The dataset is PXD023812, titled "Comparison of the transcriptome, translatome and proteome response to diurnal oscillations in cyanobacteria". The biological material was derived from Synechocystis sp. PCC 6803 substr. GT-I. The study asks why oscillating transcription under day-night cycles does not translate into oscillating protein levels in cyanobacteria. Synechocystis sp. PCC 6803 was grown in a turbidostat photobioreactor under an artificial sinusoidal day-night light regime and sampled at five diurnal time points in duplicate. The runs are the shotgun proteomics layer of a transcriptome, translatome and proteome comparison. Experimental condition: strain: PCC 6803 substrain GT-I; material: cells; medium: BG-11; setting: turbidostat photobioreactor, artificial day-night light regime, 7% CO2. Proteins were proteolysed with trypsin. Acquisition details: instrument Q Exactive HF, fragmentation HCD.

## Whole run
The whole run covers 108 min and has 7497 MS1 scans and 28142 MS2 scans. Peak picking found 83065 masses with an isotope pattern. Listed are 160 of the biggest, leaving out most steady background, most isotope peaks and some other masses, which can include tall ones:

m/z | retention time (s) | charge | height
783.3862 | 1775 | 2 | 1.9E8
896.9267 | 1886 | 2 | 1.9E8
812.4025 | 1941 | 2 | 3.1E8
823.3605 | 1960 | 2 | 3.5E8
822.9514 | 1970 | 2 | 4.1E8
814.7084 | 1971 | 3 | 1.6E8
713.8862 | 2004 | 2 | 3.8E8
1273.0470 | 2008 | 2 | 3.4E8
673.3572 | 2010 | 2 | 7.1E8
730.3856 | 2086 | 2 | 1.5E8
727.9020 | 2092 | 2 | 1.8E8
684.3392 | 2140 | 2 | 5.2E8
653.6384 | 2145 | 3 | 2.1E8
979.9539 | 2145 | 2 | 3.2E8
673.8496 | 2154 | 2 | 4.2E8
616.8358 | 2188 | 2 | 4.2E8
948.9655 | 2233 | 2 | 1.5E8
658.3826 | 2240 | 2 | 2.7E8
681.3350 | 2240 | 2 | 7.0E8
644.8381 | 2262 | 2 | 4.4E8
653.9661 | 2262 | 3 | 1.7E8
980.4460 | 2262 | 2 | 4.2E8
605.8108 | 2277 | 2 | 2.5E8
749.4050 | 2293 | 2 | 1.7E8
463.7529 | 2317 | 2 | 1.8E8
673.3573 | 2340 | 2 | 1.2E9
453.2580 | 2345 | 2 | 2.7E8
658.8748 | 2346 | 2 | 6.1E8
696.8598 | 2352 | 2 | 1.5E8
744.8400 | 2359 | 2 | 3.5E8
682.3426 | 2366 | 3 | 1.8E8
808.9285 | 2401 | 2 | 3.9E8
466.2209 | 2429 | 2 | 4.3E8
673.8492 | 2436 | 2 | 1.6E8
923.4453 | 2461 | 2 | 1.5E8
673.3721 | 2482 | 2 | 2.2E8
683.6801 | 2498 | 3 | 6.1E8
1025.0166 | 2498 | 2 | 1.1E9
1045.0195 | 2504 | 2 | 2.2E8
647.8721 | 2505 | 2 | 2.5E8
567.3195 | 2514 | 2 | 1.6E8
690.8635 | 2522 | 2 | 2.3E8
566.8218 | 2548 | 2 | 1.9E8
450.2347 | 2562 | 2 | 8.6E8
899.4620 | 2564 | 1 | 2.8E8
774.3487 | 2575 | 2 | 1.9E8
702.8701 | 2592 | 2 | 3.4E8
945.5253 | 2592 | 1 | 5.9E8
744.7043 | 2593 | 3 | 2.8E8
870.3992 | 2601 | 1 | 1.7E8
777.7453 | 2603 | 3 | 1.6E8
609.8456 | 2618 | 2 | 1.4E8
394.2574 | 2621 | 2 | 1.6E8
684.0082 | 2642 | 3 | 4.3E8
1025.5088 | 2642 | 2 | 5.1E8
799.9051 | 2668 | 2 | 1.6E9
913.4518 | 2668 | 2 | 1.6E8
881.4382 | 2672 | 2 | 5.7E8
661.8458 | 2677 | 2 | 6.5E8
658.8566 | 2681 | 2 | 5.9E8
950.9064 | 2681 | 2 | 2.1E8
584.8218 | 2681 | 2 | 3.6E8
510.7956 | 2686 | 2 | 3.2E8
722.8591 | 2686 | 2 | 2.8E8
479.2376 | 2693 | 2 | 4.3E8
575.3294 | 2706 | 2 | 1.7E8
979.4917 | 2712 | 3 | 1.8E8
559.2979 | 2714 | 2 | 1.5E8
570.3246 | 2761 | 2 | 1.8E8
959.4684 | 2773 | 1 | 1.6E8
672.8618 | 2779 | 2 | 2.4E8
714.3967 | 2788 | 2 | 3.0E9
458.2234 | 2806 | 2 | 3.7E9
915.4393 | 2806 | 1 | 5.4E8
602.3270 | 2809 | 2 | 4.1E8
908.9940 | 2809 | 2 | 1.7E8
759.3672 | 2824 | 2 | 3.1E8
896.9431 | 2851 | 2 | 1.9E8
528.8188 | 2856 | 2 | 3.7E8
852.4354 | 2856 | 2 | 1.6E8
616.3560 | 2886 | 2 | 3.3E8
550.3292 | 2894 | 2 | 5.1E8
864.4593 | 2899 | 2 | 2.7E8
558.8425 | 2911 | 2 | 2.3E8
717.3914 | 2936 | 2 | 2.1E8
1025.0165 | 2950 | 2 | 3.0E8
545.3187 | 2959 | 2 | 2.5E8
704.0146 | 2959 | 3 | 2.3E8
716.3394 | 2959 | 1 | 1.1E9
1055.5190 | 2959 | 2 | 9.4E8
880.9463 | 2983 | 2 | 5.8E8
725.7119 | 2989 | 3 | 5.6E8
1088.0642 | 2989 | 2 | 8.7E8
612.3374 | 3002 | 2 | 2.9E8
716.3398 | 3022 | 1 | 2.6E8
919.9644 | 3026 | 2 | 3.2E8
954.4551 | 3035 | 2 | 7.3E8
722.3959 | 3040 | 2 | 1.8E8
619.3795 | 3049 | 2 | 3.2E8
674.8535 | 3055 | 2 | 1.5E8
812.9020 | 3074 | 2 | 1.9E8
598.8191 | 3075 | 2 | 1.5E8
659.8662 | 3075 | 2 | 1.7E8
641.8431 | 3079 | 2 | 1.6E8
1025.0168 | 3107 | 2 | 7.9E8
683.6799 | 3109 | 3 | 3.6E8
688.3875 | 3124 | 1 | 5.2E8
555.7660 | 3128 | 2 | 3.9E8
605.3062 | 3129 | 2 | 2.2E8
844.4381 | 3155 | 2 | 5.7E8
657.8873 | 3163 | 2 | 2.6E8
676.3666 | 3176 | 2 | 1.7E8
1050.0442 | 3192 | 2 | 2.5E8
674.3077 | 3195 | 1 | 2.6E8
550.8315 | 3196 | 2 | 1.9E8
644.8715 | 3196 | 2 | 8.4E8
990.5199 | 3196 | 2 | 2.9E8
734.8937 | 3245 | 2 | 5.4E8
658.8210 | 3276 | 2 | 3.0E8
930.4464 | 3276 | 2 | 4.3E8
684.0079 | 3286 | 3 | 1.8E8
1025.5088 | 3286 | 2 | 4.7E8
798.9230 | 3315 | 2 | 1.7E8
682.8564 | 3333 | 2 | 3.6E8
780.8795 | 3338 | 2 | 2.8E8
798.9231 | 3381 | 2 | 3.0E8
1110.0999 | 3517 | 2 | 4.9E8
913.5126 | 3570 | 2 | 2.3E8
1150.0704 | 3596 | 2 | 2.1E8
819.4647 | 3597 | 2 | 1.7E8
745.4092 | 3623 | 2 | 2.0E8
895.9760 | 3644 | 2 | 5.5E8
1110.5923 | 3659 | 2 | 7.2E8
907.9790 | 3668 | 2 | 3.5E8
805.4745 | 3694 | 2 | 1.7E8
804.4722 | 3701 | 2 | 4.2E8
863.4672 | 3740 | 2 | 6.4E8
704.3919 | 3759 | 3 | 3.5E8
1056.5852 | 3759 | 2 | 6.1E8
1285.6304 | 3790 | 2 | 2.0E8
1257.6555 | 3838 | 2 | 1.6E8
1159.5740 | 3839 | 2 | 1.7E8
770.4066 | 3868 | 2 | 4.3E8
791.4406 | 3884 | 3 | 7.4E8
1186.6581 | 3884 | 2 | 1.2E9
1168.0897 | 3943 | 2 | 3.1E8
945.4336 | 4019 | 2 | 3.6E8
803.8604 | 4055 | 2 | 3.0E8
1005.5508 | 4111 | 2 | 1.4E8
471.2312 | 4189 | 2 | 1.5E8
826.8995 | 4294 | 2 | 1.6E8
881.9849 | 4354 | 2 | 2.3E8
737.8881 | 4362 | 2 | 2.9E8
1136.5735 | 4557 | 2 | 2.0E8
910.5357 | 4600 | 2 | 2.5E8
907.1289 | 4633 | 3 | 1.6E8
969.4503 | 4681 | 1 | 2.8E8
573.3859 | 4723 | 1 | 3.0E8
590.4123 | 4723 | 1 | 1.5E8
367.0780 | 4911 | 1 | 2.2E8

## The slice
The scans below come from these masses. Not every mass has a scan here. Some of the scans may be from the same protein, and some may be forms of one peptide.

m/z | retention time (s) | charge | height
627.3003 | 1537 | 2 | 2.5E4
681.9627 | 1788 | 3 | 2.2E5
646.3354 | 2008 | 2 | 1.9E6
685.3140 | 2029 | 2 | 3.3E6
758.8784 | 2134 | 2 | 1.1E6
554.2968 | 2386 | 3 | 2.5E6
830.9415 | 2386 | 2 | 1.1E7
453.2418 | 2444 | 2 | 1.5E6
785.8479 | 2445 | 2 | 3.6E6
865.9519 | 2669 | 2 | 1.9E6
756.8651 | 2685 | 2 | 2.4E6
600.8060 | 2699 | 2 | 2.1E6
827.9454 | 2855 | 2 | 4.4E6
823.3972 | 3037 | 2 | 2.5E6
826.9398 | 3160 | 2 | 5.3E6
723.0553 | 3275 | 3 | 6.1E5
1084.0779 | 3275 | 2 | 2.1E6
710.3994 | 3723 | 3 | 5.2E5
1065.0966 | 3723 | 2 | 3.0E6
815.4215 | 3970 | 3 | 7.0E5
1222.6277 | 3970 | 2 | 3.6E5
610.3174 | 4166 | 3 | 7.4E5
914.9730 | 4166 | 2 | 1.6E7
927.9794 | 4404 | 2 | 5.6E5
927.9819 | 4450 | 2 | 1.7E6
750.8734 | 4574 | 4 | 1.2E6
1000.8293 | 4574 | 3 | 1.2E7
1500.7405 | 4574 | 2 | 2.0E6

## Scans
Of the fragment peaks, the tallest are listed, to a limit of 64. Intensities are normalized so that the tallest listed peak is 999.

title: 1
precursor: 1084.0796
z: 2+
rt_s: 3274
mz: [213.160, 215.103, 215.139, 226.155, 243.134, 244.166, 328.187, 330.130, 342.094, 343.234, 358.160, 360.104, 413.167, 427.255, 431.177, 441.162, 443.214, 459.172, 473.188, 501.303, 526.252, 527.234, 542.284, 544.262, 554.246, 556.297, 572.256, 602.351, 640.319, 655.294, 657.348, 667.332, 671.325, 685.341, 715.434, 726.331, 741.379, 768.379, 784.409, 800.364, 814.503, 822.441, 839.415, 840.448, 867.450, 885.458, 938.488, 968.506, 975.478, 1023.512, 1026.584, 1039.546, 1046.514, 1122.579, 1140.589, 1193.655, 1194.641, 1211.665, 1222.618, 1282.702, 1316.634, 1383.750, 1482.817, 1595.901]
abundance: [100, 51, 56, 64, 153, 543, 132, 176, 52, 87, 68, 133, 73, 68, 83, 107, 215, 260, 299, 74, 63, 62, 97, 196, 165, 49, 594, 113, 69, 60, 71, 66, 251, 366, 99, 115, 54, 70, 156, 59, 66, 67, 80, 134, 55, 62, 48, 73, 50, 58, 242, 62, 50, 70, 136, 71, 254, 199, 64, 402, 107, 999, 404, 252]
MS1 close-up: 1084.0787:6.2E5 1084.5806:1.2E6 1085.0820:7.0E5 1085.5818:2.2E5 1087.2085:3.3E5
Fragment matches: 244.166 (y_2 +PK); 343.234 (y_3 +V); 501.303 (y_5 +SA); 602.351 (y_6 +T); 715.434 (y_7 +L); 814.503 (y_8 +V); 1026.584 (y_10 +PD); 1211.665 (y_12 +QG); 1282.702 (y_13 +A); 1383.750 (y_14 +T); 1482.817 (y_15 +V); 1595.901 (y_16 +L); 243.134 (b_2 +IE); 358.160 (b_3 +D); 473.188 (b_4 +D); 572.256 (b_5 +V); 685.341 (b_6 +L); 784.409 (b_7 +V); 885.458 (b_8 +T); 226.155 (y_2-H2O); 1193.655 (y_12-H2O); 1194.641 (y_12-NH3); 554.246 (b_5-H2O); 667.332 (b_6-H2O); 867.450 (b_8-H2O); 938.488 (b_9-H2O); 215.139 (a_2); 544.262 (a_5); 657.348 (a_6); 213.160 (VL internal); 215.103 (DV internal); 328.187 (DVL internal); 330.130 (DDV internal); 342.094 (EDD-H2O internal); 360.104 (EDD internal); 427.255 (DVLV internal); 443.214 (DDVL internal); 459.172 (EDDV internal)
Plausible peptides:
  IEDDVLVTAQGPDVLTSAVPK [99%]

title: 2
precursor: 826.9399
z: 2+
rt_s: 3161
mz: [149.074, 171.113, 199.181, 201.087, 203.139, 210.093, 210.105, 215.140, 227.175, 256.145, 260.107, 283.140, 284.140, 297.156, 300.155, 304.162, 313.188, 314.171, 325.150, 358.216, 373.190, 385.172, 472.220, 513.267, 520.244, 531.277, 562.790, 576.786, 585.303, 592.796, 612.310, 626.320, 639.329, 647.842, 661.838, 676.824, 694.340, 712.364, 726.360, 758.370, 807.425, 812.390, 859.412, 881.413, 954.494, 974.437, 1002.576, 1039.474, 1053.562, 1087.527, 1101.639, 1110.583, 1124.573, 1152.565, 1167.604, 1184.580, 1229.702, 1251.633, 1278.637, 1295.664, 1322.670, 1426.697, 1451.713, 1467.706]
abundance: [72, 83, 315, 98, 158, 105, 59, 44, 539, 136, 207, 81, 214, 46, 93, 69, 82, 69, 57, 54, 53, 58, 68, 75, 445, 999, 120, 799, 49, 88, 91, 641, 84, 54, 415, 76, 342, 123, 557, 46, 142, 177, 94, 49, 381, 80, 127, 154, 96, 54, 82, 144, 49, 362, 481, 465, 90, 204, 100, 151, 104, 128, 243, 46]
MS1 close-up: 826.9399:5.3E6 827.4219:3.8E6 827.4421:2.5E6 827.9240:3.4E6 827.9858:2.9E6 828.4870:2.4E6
Fragment matches: 531.277 (y_5); 694.340 (y_6 +Y); 807.425 (y_7 +L); 954.494 (y_8 +F); 1053.562 (y_9 +V); 1110.583 (y_10 +G); 1167.604 (y_11 +G); 1295.664 (y_12 +Q); 1426.697 (y_13 +M); 227.175 (b_2 +IL); 358.216 (b_3 +M); 513.267 (y_5-H2O); 1278.637 (y_12-NH3); 639.329 (y_12-H2O²⁺); 199.181 (a_2); 373.190 (LMQ internal); 385.172 (PGTE internal)
Plausible peptides:
  ILMQGGVFLYPGTEK [99%]

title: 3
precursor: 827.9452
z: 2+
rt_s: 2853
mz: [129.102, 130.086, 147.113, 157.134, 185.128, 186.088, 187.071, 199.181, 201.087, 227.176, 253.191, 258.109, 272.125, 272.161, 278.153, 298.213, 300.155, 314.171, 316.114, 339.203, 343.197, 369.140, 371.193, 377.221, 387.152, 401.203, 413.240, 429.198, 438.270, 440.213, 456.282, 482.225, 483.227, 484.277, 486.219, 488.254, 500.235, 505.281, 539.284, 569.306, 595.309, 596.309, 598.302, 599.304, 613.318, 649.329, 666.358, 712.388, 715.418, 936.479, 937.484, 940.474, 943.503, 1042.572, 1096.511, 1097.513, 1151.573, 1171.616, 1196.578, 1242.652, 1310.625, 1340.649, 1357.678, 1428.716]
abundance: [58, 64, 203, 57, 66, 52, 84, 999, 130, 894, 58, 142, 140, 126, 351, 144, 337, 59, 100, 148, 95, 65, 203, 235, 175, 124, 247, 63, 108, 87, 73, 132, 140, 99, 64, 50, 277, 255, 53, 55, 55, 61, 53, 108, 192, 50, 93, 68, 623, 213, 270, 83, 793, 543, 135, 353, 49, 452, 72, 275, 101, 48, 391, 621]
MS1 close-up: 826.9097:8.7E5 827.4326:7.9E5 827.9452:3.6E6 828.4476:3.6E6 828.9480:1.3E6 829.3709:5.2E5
Fragment matches: 147.113 (y_1 +K); 278.153 (y_2 +M); 377.221 (y_3 +V); 505.281 (y_4 +Q); 715.418 (y_6 +PI); 943.503 (y_8 +NN); 1042.572 (y_9 +V); 1171.616 (y_10 +E); 1242.652 (y_11 +A); 1357.678 (y_12 +D); 1428.716 (y_13 +A); 227.176 (b_2 +LL); 298.213 (b_3 +A); 413.240 (b_4 +D); 484.277 (b_5 +A); 613.318 (b_6 +E); 712.388 (b_7 +V); 940.474 (b_9 +NN); 129.102 (y_1-H2O); 130.086 (y_1-NH3); 488.254 (y_4-NH3); 1340.649 (y_12-NH3); 595.309 (b_6-H2O); 199.181 (a_2); 456.282 (a_5); 157.134 (LA-CO internal); 185.128 (LA internal); 187.071 (AD internal); 201.087 (AE internal); 258.109 (ADA internal); 300.155 (LAD internal); 316.114 (DAE internal); 339.203 (PIQ internal); 371.193 (LADA internal); 387.152 (ADAE internal); 438.270 (PIQV internal)
Plausible peptides:
  LLADAEVNNPIQVMK [99%]

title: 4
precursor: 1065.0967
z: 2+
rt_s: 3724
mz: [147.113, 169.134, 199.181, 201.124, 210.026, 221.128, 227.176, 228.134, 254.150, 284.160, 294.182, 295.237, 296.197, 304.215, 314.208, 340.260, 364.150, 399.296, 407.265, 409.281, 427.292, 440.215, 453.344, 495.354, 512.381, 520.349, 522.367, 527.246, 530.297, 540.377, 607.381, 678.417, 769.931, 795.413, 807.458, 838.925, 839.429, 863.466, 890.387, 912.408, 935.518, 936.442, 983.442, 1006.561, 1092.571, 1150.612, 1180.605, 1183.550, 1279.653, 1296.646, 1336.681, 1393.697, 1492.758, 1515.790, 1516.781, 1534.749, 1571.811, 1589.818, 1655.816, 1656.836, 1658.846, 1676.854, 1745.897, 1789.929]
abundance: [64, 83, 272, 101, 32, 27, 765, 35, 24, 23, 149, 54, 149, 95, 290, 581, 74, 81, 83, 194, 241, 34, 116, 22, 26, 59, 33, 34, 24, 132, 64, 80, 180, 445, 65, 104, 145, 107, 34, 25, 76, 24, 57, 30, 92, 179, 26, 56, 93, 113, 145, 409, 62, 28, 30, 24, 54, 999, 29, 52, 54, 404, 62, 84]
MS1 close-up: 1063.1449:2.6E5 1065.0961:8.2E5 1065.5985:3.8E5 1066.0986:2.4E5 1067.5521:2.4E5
Fragment matches: 147.113 (y_1 +K); 294.182 (y_2 +F); 407.265 (y_3 +I); 520.349 (y_4 +L); 607.381 (y_5 +S); 678.417 (y_6 +A); 807.458 (y_7 +E); 935.518 (y_8 +Q); 1006.561 (y_9 +A); 1150.612 (y_11 +SG); 1279.653 (y_12 +E); 1336.681 (y_13 +G); 1393.697 (y_14 +G); 1492.758 (y_15 +V); 1589.818 (y_16 +P); 795.413 (y_16²⁺); 1676.854 (y_17 +S); 838.925 (y_17²⁺); 1789.929 (y_18 +L); 227.176 (b_2 +LI); 340.260 (b_3 +I); 453.344 (b_4 +L); 540.377 (b_5 +S); 1571.811 (y_16-H2O); 1658.846 (y_17-H2O); 522.367 (b_5-H2O); 199.181 (a_2); 512.381 (a_5); 201.124 (LS internal); 254.150 (PVG internal); 284.160 (SPV internal); 296.197 (ILS-H2O internal); 314.208 (ILS internal); 427.292 (IILS internal); 440.215 (PVGGE internal); 527.246 (PVGGES internal); 839.429 (y_17²⁺+i)
Plausible peptides:
  LIILSPVGGESGAQEASLIFK [99%]

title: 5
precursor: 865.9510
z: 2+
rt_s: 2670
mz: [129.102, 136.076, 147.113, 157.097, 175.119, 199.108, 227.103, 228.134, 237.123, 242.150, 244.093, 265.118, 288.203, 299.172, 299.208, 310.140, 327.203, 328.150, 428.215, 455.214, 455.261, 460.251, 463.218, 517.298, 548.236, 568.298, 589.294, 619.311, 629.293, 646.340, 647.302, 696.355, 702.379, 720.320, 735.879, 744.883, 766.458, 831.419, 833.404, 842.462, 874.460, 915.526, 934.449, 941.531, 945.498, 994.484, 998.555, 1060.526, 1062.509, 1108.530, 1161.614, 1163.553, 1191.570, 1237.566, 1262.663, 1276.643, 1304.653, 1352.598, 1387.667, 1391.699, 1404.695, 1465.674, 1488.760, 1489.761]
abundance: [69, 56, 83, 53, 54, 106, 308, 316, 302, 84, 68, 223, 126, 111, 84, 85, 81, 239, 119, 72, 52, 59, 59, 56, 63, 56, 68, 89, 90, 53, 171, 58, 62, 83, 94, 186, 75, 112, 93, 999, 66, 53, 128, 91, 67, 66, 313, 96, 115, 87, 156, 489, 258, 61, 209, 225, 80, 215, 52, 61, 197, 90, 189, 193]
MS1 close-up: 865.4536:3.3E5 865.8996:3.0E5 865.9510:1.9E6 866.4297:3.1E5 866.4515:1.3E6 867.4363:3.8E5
Fragment matches: 175.119 (y_1 +R); 720.320 (y_6); 833.404 (y_7 +L); 934.449 (y_8 +T); 1062.509 (y_9 +Q); 1163.553 (y_10 +T); 1276.643 (y_11 +I); 1404.695 (y_12 +Q); 157.097 (b_2 +GV); 228.134 (b_3 +A); 327.203 (b_4 +V); 455.261 (b_5 +Q); 1387.667 (y_12-NH3); 129.102 (a_2); 299.208 (a_4)
Plausible peptides:
  GVAVQITQTLDEETAR [99%]
Likely co-fragmented peptide: LANEIMDAANETGAAIK, 2+, precursor 866.43. Ions: 147.113 (y_1); 299.172 (b_3); 428.215 (b_4); 874.460 (y_9); 945.498 (y_10); 1060.526 (y_11); 1191.570 (y_12); 1304.653 (y_13)

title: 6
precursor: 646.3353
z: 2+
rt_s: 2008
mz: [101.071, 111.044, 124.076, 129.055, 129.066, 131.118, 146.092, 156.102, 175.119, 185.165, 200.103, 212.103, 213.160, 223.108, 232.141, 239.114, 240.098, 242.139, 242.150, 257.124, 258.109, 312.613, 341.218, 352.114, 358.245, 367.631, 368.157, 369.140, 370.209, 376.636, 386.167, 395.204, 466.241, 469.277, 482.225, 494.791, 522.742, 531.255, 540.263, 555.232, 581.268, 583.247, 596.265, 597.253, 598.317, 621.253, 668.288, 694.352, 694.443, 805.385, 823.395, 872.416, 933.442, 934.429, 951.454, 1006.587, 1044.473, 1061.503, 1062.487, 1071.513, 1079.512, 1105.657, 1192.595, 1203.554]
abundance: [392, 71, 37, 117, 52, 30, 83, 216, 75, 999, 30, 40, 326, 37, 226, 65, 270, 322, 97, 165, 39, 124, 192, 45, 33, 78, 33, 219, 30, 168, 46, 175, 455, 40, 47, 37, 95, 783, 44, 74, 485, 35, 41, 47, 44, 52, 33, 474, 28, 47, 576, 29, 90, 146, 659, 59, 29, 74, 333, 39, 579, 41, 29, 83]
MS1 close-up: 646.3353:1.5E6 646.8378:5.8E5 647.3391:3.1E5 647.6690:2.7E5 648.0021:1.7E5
Fragment matches: 175.119 (y_1 +R); 232.141 (y_2 +G); 395.204 (y_3 +Y); 466.241 (y_4 +A); 581.268 (y_5 +D); 694.352 (y_6 +L); 823.395 (y_7 +E); 951.454 (y_8 +Q); 1079.512 (y_9 +Q); 540.263 (y_9²⁺); 1192.595 (y_10 +I); 213.160 (b_2 +VI); 341.218 (b_3 +Q); 469.277 (b_4 +Q); 598.317 (b_5 +E); 805.385 (y_7-H2O); 933.442 (y_8-H2O); 934.429 (y_8-NH3); 1061.503 (y_9-H2O); 1062.487 (y_9-NH3); 531.255 (y_9-H2O²⁺); 185.165 (a_2); 240.098 (QE-H2O internal); 242.150 (IQ internal); 257.124 (QQ internal); 258.109 (QE internal); 368.157 (QQE-H2O internal); 370.209 (IQQ internal); 386.167 (QQE internal); 101.071 (imm. Q)
Plausible peptides:
  VIQQELDAYGR [99%]

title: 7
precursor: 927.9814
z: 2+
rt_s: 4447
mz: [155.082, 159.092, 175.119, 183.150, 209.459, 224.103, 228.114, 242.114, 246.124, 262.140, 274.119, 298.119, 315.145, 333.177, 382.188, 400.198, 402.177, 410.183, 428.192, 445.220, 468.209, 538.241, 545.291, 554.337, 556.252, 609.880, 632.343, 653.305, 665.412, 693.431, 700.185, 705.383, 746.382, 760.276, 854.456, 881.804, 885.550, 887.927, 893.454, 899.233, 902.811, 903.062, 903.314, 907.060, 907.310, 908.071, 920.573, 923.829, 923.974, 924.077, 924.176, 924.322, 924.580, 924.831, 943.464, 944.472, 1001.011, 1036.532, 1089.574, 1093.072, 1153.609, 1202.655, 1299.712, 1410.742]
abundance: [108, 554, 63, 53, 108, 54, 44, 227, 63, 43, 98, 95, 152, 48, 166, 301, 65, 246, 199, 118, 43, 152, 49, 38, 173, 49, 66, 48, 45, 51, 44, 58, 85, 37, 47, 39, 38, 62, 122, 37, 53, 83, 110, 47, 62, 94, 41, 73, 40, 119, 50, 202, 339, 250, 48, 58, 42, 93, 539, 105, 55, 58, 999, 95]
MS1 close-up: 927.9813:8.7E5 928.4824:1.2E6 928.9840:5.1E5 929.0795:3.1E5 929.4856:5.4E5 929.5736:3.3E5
Fragment matches: 262.140 (y_2 +DK); 333.177 (y_3 +A); 632.343 (y_5 +WL); 746.382 (y_6 +N); 893.454 (y_7 +F); 1089.574 (y_9 +PV); 545.291 (y_9²⁺); 1202.655 (y_10 +L); 1299.712 (y_11 +P); 155.082 (b_2 +[+26.0157]-AG); 242.114 (b_3 +S); 428.192 (b_4 +W); 556.252 (b_5 +Q); 653.305 (b_6 +P); 1410.742 (y_12-NH3); 705.383 (y_12-H2O²⁺); 224.103 (b_3-H2O); 410.183 (b_4-H2O); 538.241 (b_5-H2O); 400.198 (a_4); 246.124 (SW-CO internal); 274.119 (SW internal); 315.145 (WQ internal); 402.177 (SWQ internal); 554.337 (PLPVF internal); 159.092 (imm. W)
Plausible peptides:
  [+26.0157]-AGSWQPLPVFNWLADK [85%]

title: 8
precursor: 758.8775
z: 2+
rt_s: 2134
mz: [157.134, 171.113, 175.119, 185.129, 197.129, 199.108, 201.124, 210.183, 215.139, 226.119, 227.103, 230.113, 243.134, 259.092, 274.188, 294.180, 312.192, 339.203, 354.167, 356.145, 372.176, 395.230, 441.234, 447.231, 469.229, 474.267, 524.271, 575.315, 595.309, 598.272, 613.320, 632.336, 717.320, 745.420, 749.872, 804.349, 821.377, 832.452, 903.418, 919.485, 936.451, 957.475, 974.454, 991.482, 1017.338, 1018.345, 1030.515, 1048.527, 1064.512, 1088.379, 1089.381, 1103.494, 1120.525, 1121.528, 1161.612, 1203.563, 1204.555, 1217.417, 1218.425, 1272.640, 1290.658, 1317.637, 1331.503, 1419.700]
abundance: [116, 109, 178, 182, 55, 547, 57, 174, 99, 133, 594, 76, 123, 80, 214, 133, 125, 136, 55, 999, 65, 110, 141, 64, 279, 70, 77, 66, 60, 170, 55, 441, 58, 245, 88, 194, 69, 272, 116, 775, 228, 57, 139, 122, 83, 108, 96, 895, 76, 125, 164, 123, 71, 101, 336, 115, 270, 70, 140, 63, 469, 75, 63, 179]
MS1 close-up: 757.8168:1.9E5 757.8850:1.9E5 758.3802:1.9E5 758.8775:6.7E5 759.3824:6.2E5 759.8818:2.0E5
Fragment matches: 175.119 (y_1 +R); 274.188 (y_2 +V); 474.267 (y_4 +AE); 575.315 (y_5 +T); 632.336 (y_6 +G); 745.420 (y_7 +L); 832.452 (y_8 +S); 919.485 (y_9 +S); 1048.527 (y_10 +E); 1161.612 (y_11 +I); 1290.658 (y_12 +E); 1419.700 (y_13 +E); 227.103 (b_2 +PE); 356.145 (b_3 +E); 469.229 (b_4 +I); 598.272 (b_5 +E); 1030.515 (y_10-H2O); 1272.640 (y_12-H2O); 199.108 (a_2); 441.234 (a_4); 749.872 (precursor-H2O²⁺); 171.113 (LG internal); 201.124 (SL internal); 215.139 (EI-CO internal); 230.113 (GTA internal); 243.134 (EI internal); 259.092 (EE internal); 354.167 (EEI-H2O internal); 372.176 (EEI internal)
Plausible peptides:
  PEEIESSLGTAEVR [99%]

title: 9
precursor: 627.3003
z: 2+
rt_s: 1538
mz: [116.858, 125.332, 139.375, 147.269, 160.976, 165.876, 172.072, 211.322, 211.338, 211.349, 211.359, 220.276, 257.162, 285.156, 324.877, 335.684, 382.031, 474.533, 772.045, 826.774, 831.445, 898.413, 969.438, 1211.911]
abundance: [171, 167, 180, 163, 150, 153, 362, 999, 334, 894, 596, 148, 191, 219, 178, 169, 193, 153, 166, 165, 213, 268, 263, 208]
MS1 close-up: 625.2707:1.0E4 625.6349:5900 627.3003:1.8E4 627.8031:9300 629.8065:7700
Fragment matches: 898.413 (y_8); 969.438 (y_9 +A); 172.072 (b_2 +GN); 285.156 (b_3 +I); 257.162 (a_3)
Plausible peptides:
  GNIAGC[+57.0215]YVQSGK [90%]

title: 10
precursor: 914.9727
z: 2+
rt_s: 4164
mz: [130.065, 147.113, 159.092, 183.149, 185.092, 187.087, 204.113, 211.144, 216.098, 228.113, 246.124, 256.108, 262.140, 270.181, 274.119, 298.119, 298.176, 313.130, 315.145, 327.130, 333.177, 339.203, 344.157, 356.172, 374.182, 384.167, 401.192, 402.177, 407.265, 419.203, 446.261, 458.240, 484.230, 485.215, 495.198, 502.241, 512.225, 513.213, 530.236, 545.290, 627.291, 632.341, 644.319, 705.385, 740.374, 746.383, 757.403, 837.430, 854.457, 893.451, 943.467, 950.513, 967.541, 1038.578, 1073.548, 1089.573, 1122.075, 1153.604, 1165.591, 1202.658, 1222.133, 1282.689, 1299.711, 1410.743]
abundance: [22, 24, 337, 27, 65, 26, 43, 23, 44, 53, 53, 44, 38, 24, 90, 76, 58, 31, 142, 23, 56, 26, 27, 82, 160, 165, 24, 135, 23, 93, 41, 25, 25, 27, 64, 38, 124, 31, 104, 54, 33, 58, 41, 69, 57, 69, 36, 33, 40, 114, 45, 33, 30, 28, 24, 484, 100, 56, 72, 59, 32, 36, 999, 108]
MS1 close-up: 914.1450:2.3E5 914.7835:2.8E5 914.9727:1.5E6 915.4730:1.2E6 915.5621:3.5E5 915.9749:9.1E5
Compared with scan 7, this peptide measures about 26.02 Da lighter. The peaks in common include scan 7's y_3, y_5, y_6, y_7, y_9, y_9²⁺, y_10 and y_11. Moved by the same mass: scan 7's b_3 to 216.098, b_4 to 402.177, b_5 to 530.236, b_6 to 627.291.
Fragment matches: 147.113 (y_1 +K); 262.140 (y_2 +D); 333.177 (y_3 +A); 446.261 (y_4 +L); 632.341 (y_5 +W); 746.383 (y_6 +N); 893.451 (y_7 +F); 1089.573 (y_9 +PV); 545.290 (y_9²⁺); 1202.658 (y_10 +L); 1299.711 (y_11 +P); 216.098 (b_3 +AGS); 402.177 (b_4 +W); 530.236 (b_5 +Q); 627.291 (b_6 +P); 740.374 (b_7 +L); 837.430 (b_8 +P); 1282.689 (y_11-NH3); 1410.743 (y_12-NH3); 705.385 (y_12-H2O²⁺); 384.167 (b_4-H2O); 512.225 (b_5-H2O); 513.213 (b_5-NH3); 374.182 (a_4); 502.241 (a_5); 183.149 (PL-CO internal); 211.144 (PL internal); 246.124 (SW-CO internal); 256.108 (SW-H2O internal); 274.119 (SW internal); 315.145 (WQ internal); 339.203 (QPL internal); 407.265 (PLPV internal); 458.240 (PVFN internal); 644.319 (PVFNW internal); 757.403 (PVFNWL internal); 159.092 (imm. W)
Plausible peptides:
  AGSWQPLPVFNWLADK [99%]

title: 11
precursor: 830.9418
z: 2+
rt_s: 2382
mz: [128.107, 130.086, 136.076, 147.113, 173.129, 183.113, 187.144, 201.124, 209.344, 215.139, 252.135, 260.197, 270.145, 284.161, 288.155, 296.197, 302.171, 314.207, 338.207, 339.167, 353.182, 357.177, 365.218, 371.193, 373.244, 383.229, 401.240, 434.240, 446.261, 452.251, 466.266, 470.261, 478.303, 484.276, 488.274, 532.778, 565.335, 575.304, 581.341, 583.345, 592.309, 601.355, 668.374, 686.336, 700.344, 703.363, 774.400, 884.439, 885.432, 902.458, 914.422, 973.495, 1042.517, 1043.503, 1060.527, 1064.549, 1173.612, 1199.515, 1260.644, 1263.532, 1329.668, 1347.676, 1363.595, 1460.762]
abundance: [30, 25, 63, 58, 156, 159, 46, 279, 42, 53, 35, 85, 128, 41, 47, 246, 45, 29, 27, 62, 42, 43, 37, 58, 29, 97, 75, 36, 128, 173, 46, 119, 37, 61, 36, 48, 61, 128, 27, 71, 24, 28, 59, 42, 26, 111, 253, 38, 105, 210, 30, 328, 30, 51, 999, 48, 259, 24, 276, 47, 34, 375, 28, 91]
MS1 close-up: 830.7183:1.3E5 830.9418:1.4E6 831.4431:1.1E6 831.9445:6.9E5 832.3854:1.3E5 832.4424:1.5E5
Fragment matches: 147.113 (y_1 +K); 260.197 (y_2 +L); 446.261 (y_4 +GE); 575.304 (y_5 +E); 703.363 (y_6 +Q); 774.400 (y_7 +A); 902.458 (y_8 +Q); 973.495 (y_9 +A); 1060.527 (y_10 +S); 1173.612 (y_11 +I); 1260.644 (y_12 +S); 1347.676 (y_13 +S); 1460.762 (y_14 +L); 201.124 (b_2 +VT); 314.207 (b_3 +L); 401.240 (b_4 +S); 488.274 (b_5 +S); 601.355 (b_6 +I); 130.086 (y_1-NH3); 686.336 (y_6-NH3); 884.439 (y_8-H2O); 885.432 (y_8-NH3); 1042.517 (y_10-H2O); 1043.503 (y_10-NH3); 1329.668 (y_13-H2O); 183.113 (b_2-H2O); 296.197 (b_3-H2O); 383.229 (b_4-H2O); 470.261 (b_5-H2O); 583.345 (b_6-H2O); 173.129 (a_2); 373.244 (a_4); 187.144 (TL-CO internal); 215.139 (TL internal); 270.145 (LSS-H2O internal); 284.161 (TLS-H2O internal); 288.155 (LSS internal); 302.171 (TLS internal)
Plausible peptides:
  VTLSSISAQAQEGELK [99%]

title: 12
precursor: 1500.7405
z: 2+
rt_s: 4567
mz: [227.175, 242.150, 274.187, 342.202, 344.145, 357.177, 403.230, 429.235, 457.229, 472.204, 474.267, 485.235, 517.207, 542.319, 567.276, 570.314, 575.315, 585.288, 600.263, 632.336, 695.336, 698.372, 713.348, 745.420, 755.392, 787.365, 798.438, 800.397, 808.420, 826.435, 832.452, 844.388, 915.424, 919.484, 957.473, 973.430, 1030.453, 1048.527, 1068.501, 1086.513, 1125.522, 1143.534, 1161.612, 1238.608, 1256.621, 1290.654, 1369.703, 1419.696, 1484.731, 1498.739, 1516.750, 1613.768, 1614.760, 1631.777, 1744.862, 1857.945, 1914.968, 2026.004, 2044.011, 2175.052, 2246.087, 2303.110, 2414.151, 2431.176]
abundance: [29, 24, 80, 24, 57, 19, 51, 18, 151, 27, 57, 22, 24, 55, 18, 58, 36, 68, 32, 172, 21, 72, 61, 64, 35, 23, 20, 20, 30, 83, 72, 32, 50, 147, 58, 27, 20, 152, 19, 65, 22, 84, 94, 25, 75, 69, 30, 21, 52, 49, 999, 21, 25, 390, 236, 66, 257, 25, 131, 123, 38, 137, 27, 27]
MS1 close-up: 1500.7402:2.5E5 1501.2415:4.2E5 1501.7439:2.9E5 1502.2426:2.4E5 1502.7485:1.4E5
Against scan 8, the neutral mass is about 1483.73 Da heavier. The peaks in common include that scan's y_6, y_7, y_8, y_9, y_10, y_11, y_12 and y_13.
Fragment matches: 274.187 (y_2 +VR); 403.230 (y_3 +E); 474.267 (y_4 +A); 575.315 (y_5 +T); 632.336 (y_6 +G); 745.420 (y_7 +L); 832.452 (y_8 +S); 919.484 (y_9 +S); 1048.527 (y_10 +E); 1161.612 (y_11 +I); 1290.654 (y_12 +E); 1419.696 (y_13 +E); 1516.750 (y_14 +P); 1631.777 (y_15 +D); 1744.862 (y_16 +L); 1857.945 (y_17 +L); 1914.968 (y_18 +G); 2044.011 (y_19 +E); 2175.052 (y_20 +M); 2246.087 (y_21 +A); 2303.110 (y_22 +G); 2431.176 (y_23 +Q); 227.175 (b_2 +LL); 342.202 (b_3 +D); 457.229 (b_4 +D); 570.314 (b_5 +I); 698.372 (b_6 +Q); 755.392 (b_7 +G); 826.435 (b_8 +A); 957.473 (b_9 +M); 1086.513 (b_10 +E); 1143.534 (b_11 +G); 1256.621 (b_12 +L); 1369.703 (b_13 +L); 1484.731 (b_14 +D); 1498.739 (y_14-H2O); 1613.768 (y_15-H2O); 1614.760 (y_15-NH3); 2026.004 (y_19-H2O); 2414.151 (y_23-NH3); 808.420 (b_8-H2O); 1068.501 (b_10-H2O); 1125.522 (b_11-H2O); 1238.608 (b_12-H2O); 429.235 (a_4); 542.319 (a_5); 798.438 (a_8); 242.150 (IQ internal); 344.145 (LDD internal); 357.177 (DIQ internal); 472.204 (DDIQ internal)
Plausible peptides:
  LLDDIQGAMEGLLDPEEIESSLGTAEVR [99%]

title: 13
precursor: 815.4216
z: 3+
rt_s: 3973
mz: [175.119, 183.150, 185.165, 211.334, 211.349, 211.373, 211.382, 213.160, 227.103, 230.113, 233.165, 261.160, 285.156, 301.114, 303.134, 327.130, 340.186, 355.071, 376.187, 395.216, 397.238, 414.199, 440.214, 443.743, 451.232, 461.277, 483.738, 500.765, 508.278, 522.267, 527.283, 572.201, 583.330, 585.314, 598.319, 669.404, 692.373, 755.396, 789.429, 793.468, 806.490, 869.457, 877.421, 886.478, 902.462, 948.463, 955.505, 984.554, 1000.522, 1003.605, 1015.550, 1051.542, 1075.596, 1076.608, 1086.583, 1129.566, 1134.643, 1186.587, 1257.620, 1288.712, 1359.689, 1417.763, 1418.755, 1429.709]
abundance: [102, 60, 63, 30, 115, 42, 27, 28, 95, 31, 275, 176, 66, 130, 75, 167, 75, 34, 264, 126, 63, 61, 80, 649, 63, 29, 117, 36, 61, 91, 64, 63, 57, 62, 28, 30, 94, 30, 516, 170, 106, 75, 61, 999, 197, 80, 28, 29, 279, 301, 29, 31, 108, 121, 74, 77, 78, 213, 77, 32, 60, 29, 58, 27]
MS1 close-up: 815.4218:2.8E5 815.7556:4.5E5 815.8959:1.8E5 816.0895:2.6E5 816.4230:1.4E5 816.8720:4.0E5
Fragment matches: 175.119 (y_1 +R); 451.232 (y_3 +FE); 522.267 (y_4 +A); 692.373 (y_6 +GL); 789.429 (y_7 +P); 395.216 (y_7²⁺); 886.478 (y_8 +P); 443.743 (y_8²⁺); 1000.522 (y_9 +N); 500.765 (y_9²⁺); 1129.566 (y_10 +E); 1186.587 (y_11 +G); 1257.620 (y_12 +A); 1429.709 (y_14 +AT); 261.160 (b_2 +FL); 376.187 (b_3 +D); 902.462 (b_8); 1015.550 (b_9 +L); 1086.583 (b_10 +A); 869.457 (y_8-NH3); 233.165 (a_2); 230.113 (TAG internal); 301.114 (N[+0.9840]GQ internal); 414.199 (LN[+0.9840]GQ internal)
Plausible peptides:
  FLDLN[+0.9840]GQLLATAGENPPGLAFER [90%]

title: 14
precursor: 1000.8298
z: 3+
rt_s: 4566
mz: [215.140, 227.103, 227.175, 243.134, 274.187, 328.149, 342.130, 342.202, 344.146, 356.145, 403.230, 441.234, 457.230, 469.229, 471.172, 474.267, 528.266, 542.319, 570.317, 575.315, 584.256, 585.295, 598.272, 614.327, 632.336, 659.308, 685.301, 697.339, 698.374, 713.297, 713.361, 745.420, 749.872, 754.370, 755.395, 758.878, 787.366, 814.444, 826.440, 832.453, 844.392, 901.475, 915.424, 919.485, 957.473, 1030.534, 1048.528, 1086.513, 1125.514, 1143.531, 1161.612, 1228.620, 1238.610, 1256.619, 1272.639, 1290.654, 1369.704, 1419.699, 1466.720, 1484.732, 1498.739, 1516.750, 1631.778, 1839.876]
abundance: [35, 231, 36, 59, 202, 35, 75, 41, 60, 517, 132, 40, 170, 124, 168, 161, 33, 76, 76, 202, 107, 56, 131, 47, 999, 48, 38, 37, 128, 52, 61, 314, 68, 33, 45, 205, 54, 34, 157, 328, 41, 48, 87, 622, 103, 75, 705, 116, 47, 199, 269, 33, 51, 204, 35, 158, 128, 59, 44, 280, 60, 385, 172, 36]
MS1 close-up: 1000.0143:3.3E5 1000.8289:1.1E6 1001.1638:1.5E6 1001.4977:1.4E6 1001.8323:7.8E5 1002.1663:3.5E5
The same neutral mass as scan 12, at another charge and at about the same time. Shared peaks include scan 12's y_8, y_9, y_10, y_11, y_12, y_13, y_14 and y_15.
Fragment matches: 274.187 (y_2 +VR); 403.230 (y_3 +E); 474.267 (y_4 +A); 575.315 (y_5 +T); 632.336 (y_6 +G); 745.420 (y_7 +L); 832.453 (y_8 +S); 919.485 (y_9 +S); 1048.528 (y_10 +E); 1161.612 (y_11 +I); 1290.654 (y_12 +E); 1419.699 (y_13 +E); 1516.750 (y_14 +P); 758.878 (y_14²⁺); 1631.778 (y_15 +D); 1272.639 (y_24²⁺); 227.175 (b_2 +LL); 342.202 (b_3 +D); 457.230 (b_4 +D); 570.317 (b_5 +I); 698.374 (b_6 +Q); 755.395 (b_7 +G); 957.473 (b_9 +AM); 1086.513 (b_10 +E); 1143.531 (b_11 +G); 1256.619 (b_12 +L); 1369.704 (b_13 +L); 1484.732 (b_14 +D); 1839.876 (b_17 +PEE); 614.327 (y_6-H2O); 814.444 (y_8-H2O); 901.475 (y_9-H2O); 1498.739 (y_14-H2O); 749.872 (y_14-H2O²⁺); 1238.610 (b_12-H2O); 1466.720 (b_14-H2O); 542.319 (a_5); 1228.620 (a_12); 215.140 (EI-CO internal); 227.103 (PE internal); 243.134 (EI internal); 342.130 (DPE internal); 344.146 (LDD internal); 356.145 (PEE internal); 469.229 (PEEI internal); 471.172 (DPEE internal); 598.272 (PEEIE internal); 685.301 (PEEIES internal)
Plausible peptides:
  LLDDIQGAMEGLLDPEEIESSLGTAEVR [99%]

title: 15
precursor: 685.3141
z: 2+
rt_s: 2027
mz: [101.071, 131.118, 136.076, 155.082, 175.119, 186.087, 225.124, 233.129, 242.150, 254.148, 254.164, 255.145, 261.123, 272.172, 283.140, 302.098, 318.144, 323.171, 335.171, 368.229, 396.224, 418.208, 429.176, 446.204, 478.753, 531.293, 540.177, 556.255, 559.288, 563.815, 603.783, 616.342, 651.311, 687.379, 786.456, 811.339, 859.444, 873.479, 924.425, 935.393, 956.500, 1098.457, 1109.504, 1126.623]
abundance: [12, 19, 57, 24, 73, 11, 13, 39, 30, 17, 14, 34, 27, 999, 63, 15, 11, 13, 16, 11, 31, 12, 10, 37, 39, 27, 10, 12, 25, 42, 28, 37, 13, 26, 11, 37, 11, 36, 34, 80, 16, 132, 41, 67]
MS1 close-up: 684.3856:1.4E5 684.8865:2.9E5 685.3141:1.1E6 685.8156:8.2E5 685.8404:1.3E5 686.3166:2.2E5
Fragment matches: 175.119 (y_1 +R); 272.172 (y_2 +P); 651.311 (y_5 +TYD); 811.339 (y_6 +C[+57.0215]); 924.425 (y_7 +L); 1109.504 (y_9 +GQ); 603.783 (y_10²⁺ +P); 261.123 (b_2 +YP); 318.144 (b_3 +G); 446.204 (b_4 +Q); 559.288 (b_5 +L); 1098.457 (b_9); 254.164 (y_2-H2O); 255.145 (y_2-NH3); 429.176 (b_4-NH3); 233.129 (a_2); 418.208 (a_4); 531.293 (a_5); 155.082 (PG internal); 186.087 (GQ internal); 283.140 (PGQ internal); 540.177 (C[+57.0215]TYD internal); 556.255 (PGQLC[+57.0215] internal); 101.071 (imm. Q); 136.076 (imm. Y)
Plausible peptides:
  YPGQLC[+57.0215]TYDPR [99%]
Likely co-fragmented peptide: IQPGVSVAPGSSIR, 2+, precursor 684.38. Ions: 242.150 (b_2); 396.224 (b_4); 616.342 (y_6); 687.379 (y_7); 873.479 (y_9); 1126.623 (y_12)

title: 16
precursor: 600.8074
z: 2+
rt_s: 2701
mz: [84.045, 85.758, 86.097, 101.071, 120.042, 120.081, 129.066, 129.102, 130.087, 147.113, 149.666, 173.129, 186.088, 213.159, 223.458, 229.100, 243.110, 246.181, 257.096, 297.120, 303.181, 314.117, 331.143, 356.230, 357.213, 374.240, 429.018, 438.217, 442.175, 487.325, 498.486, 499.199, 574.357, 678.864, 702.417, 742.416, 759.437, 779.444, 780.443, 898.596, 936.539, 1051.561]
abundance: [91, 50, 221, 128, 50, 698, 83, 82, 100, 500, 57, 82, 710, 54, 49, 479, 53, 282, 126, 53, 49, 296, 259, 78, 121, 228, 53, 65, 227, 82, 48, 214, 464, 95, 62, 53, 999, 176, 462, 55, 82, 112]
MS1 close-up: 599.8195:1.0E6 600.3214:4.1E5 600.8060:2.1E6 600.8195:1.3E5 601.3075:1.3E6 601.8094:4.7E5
Fragment matches: 147.113 (y_1 +K); 246.181 (y_2 +V); 374.240 (y_3 +Q); 487.325 (y_4 +I); 574.357 (y_5 +S); 702.417 (y_6 +Q); 759.437 (y_7 +G); 257.096 (b_2 +C[+39.9949]L); 314.117 (b_3 +G); 442.175 (b_4 +Q); 499.199 (b_5 +G); 129.102 (y_1-H2O); 130.087 (y_1-NH3); 356.230 (y_3-H2O); 357.213 (y_3-NH3); 742.416 (y_7-NH3); 229.100 (a_2); 186.088 (GQ internal); 243.110 (GQG internal); 84.045 (imm. Q-NH3); 86.097 (imm. L/I); 101.071 (imm. Q)
Plausible peptides:
  C[+39.9949]LGQGQSIQVK [75%]

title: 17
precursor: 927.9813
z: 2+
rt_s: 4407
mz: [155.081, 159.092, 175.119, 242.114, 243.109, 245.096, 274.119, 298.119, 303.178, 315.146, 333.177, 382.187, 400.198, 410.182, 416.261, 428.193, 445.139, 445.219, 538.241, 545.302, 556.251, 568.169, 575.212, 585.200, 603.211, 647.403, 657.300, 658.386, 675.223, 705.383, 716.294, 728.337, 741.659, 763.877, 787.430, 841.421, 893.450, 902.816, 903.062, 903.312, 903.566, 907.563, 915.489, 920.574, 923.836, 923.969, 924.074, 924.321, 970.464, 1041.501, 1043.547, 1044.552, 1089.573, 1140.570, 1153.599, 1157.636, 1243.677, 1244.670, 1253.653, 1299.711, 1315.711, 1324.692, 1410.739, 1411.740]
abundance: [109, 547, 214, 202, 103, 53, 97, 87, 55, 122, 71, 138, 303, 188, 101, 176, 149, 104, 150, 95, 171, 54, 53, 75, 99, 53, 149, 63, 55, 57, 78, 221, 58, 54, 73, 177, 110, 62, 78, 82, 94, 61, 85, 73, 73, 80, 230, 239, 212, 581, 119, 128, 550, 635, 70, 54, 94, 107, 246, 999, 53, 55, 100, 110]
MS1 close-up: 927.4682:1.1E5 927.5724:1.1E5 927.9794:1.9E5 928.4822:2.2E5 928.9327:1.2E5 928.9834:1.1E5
Fragment matches: 333.177 (y_3 +ADK); 893.450 (y_7); 1089.573 (y_9 +PV); 1299.711 (y_11 +PL); 155.081 (b_2 +[+26.0157]-AG); 242.114 (b_3 +S); 428.193 (b_4 +W); 556.251 (b_5 +Q); 1410.739 (y_12-NH3); 705.383 (y_12-H2O²⁺); 410.182 (b_4-H2O); 538.241 (b_5-H2O); 400.198 (a_4); 159.092 (imm. W); 1411.740 (y_12-NH3+i)
Plausible peptides:
  [+26.0157]-AGSWQPLPVFNWLADK [40%]

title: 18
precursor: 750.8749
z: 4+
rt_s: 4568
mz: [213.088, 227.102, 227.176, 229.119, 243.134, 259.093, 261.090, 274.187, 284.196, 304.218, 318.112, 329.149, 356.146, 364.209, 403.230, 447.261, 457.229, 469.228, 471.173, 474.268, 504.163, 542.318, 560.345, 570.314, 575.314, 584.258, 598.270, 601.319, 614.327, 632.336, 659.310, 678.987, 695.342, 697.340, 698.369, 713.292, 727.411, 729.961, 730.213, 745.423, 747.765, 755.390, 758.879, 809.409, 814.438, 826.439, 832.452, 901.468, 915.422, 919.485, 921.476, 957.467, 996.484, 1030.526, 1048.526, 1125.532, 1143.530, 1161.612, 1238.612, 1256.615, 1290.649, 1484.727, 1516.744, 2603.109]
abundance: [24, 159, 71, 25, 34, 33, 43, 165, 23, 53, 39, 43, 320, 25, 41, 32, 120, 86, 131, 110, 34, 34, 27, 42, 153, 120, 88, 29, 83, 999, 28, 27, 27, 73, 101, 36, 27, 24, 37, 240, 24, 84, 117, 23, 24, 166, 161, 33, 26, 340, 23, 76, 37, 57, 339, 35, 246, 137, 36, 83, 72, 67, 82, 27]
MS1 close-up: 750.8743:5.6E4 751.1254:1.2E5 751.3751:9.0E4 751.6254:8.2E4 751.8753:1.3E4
The same neutral mass as scan 14, at another charge and at about the same time. Shared peaks include that scan's y_7, y_8, y_9, y_10, y_11, y_12, y_14 and y_14²⁺.
Fragment matches: 274.187 (y_2 +VR); 403.230 (y_3 +E); 474.268 (y_4 +A); 575.314 (y_5 +T); 632.336 (y_6 +G); 745.423 (y_7 +L); 832.452 (y_8 +S); 919.485 (y_9 +S); 1048.526 (y_10 +E); 1161.612 (y_11 +I); 1290.649 (y_12 +E); 1516.744 (y_14 +PE); 758.879 (y_14²⁺); 227.176 (b_2 +LL); 457.229 (b_4 +DD); 570.314 (b_5 +I); 698.369 (b_6 +Q); 755.390 (b_7 +G); 957.467 (b_9 +AM); 1143.530 (b_11 +EG); 1256.615 (b_12 +L); 1484.727 (b_14 +LD); 614.327 (y_6-H2O); 727.411 (y_7-H2O); 364.209 (y_7-H2O²⁺); 814.438 (y_8-H2O); 901.468 (y_9-H2O); 1030.526 (y_10-H2O); 809.409 (b_8-NH3); 1125.532 (b_11-H2O); 1238.612 (b_12-H2O); 542.318 (a_5); 213.088 (DP internal); 227.102 (PE internal); 229.119 (LD internal); 243.134 (EI internal); 259.093 (EE internal); 261.090 (ME internal); 284.196 (GLL internal); 318.112 (MEG internal); 356.146 (PEE internal); 469.228 (PEEI internal); 471.173 (DPEE internal); 598.270 (PEEIE internal)
Plausible peptides:
  LLDDIQGAMEGLLDPEEIESSLGTAEVR [99%]

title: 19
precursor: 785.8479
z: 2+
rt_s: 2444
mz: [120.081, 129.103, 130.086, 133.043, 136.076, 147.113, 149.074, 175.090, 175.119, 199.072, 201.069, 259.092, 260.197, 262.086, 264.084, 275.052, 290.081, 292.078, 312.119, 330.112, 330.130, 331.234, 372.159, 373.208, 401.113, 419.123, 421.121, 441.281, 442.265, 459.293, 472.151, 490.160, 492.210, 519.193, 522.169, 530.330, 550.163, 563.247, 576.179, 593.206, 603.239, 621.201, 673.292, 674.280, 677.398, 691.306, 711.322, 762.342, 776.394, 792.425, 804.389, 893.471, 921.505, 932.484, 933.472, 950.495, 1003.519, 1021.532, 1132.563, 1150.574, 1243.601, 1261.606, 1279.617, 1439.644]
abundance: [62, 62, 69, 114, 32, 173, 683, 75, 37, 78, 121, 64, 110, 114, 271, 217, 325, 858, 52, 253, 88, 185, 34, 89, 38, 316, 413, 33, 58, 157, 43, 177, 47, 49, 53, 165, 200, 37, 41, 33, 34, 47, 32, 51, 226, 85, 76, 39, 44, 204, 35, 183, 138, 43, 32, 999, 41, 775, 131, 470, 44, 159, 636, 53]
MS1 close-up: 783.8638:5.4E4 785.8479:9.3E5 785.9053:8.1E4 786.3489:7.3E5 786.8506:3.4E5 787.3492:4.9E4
Fragment matches: 147.113 (y_1 +K); 260.197 (y_2 +L); 331.234 (y_3 +A); 459.293 (y_4 +Q); 530.330 (y_5 +A); 677.398 (y_6 +F); 792.425 (y_7 +D); 893.471 (y_8 +T); 950.495 (y_9 +G); 1021.532 (y_10 +A); 1150.574 (y_11 +E); 1279.617 (y_12 +E); 1439.644 (y_13 +C[+57.0215]); 292.078 (b_2 +MC[+57.0215]); 421.121 (b_3 +E); 550.163 (b_4 +E); 621.201 (b_5 +A); 129.103 (y_1-H2O); 130.086 (y_1-NH3); 441.281 (y_4-H2O); 442.265 (y_4-NH3); 932.484 (y_9-H2O); 933.472 (y_9-NH3); 1003.519 (y_10-H2O); 1132.563 (y_11-H2O); 1261.606 (y_12-H2O); 711.322 (y_13-H2O²⁺); 264.084 (a_2); 522.169 (a_4); 593.206 (a_5); 259.092 (EE internal); 262.086 (C[+57.0215]E-CO internal); 290.081 (C[+57.0215]E internal); 312.119 (EEA-H2O internal); 330.130 (EEA internal); 401.113 (C[+57.0215]EE-H2O internal); 419.123 (C[+57.0215]EE internal); 490.160 (C[+57.0215]EEA internal); 120.081 (imm. F); 133.043 (imm. C(cam))
Plausible peptides:
  MC[+57.0215]EEAGTDFAQALK [99%]

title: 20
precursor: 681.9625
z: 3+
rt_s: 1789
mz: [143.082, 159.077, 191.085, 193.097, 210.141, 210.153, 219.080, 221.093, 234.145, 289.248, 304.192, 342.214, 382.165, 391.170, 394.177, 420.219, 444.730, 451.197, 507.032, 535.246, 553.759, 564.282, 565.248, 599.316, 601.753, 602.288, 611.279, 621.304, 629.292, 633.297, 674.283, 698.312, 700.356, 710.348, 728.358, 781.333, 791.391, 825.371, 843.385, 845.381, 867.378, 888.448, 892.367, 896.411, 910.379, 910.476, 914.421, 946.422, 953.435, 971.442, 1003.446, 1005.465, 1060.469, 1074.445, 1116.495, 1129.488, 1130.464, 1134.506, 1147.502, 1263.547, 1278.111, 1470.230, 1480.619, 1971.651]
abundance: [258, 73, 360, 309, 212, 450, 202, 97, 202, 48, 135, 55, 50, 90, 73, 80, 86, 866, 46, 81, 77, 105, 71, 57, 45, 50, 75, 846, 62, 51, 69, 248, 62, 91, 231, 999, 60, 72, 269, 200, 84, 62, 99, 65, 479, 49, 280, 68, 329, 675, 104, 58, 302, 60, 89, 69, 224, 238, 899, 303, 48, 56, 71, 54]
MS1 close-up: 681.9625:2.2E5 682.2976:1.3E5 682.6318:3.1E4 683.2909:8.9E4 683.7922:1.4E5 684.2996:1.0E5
Fragment matches: 234.145 (y_2 +SK); 394.177 (y_3 +C[+57.0215]); 451.197 (y_4 +G); 564.282 (y_5 +I); 621.304 (y_6 +G); 781.333 (y_7 +C[+57.0215]); 391.170 (y_7²⁺); 910.379 (y_8 +E); 1130.464 (y_10 +GY); 629.292 (b_5); 728.358 (b_6 +V); 843.385 (b_7 +N[+0.9840]); 914.421 (b_8 +A); 971.442 (b_9 +G); 1134.506 (b_10 +Y); 1263.547 (b_11 +E); 1480.619 (b_13 +C[+57.0215]G); 382.165 (y_7-H2O²⁺); 892.367 (y_8-H2O); 611.279 (b_5-H2O); 710.348 (b_6-H2O); 825.371 (b_7-H2O); 896.411 (b_8-H2O); 953.435 (b_9-H2O); 1116.495 (b_10-H2O); 193.097 (GY-CO internal); 221.093 (GY internal)
Plausible peptides:
  EDVREVN[+0.9840]AGYEC[+57.0215]GIGC[+57.0215]SK [99%]

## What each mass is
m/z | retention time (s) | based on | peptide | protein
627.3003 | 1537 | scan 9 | GNIAGC[+57.0215]YVQSGK | infB
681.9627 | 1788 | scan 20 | EDVREVN[+0.9840]AGYEC[+57.0215]GIGC[+57.0215]SK | infB
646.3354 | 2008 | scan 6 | VIQQELDAYGR | obg
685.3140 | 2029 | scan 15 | YPGQLC[+57.0215]TYDPR | dfa3
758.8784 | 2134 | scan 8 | PEEIESSLGTAEVR | infB
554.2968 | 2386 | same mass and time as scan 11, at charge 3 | VTLSSISAQAQEGELK | infB
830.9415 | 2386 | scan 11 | VTLSSISAQAQEGELK | infB
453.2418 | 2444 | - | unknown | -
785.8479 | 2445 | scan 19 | MC[+57.0215]EEAGTDFAQALK | dfa3
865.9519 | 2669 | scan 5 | GVAVQITQTLDEETAR | infB
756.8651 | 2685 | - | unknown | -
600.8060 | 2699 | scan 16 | C[+39.9949]LGQGQSIQVK (uncertain) | purM, if the peptide is right
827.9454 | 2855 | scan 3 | LLADAEVNNPIQVMK | dfa3
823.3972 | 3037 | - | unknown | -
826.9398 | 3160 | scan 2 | ILMQGGVFLYPGTEK | fbp
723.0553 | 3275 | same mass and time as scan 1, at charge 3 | IEDDVLVTAQGPDVLTSAVPK | pepP
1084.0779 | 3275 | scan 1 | IEDDVLVTAQGPDVLTSAVPK | pepP
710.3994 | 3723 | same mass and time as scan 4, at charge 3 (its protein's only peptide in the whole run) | LIILSPVGGESGAQEASLIFK | Slr0981 protein (P72883) (rests on one peptide)
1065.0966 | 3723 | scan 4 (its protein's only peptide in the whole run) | LIILSPVGGESGAQEASLIFK | Slr0981 protein (P72883) (rests on one peptide)
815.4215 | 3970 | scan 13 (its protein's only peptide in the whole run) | FLDLN[+0.9840]GQLLATAGENPPGLAFER | histidine kinase (Q55941) (rests on one peptide)
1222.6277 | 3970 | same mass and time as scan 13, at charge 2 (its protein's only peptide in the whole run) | FLDLN[+0.9840]GQLLATAGENPPGLAFER | histidine kinase (Q55941) (rests on one peptide)
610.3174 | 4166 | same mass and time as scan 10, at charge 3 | AGSWQPLPVFNWLADK | purM
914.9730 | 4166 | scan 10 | AGSWQPLPVFNWLADK | purM
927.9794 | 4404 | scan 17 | [+26.0157]-AGSWQPLPVFNWLADK (only a guess) | purM, if the peptide is right
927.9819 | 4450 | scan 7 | [+26.0157]-AGSWQPLPVFNWLADK | purM
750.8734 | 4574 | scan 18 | LLDDIQGAMEGLLDPEEIESSLGTAEVR | infB
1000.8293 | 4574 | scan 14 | LLDDIQGAMEGLLDPEEIESSLGTAEVR | infB
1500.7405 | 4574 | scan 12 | LLDDIQGAMEGLLDPEEIESSLGTAEVR | infB

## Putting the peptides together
- Scans 3, 15 and 19: 3 peptides of Putative diflavin flavoprotein A 3 (dfa3, P74373). These scans cover residues 142-156, 179-189 and 412-425 of its 597 residues.
- Scans 5, 8, 9, 11, 12, 14, 18 and 20: 6 peptides of Translation initiation factor IF-2 (infB, P72689). These scans cover residues 442-457, 783-798, 885-912, 920-931 and 960-977 of its 1001 residues.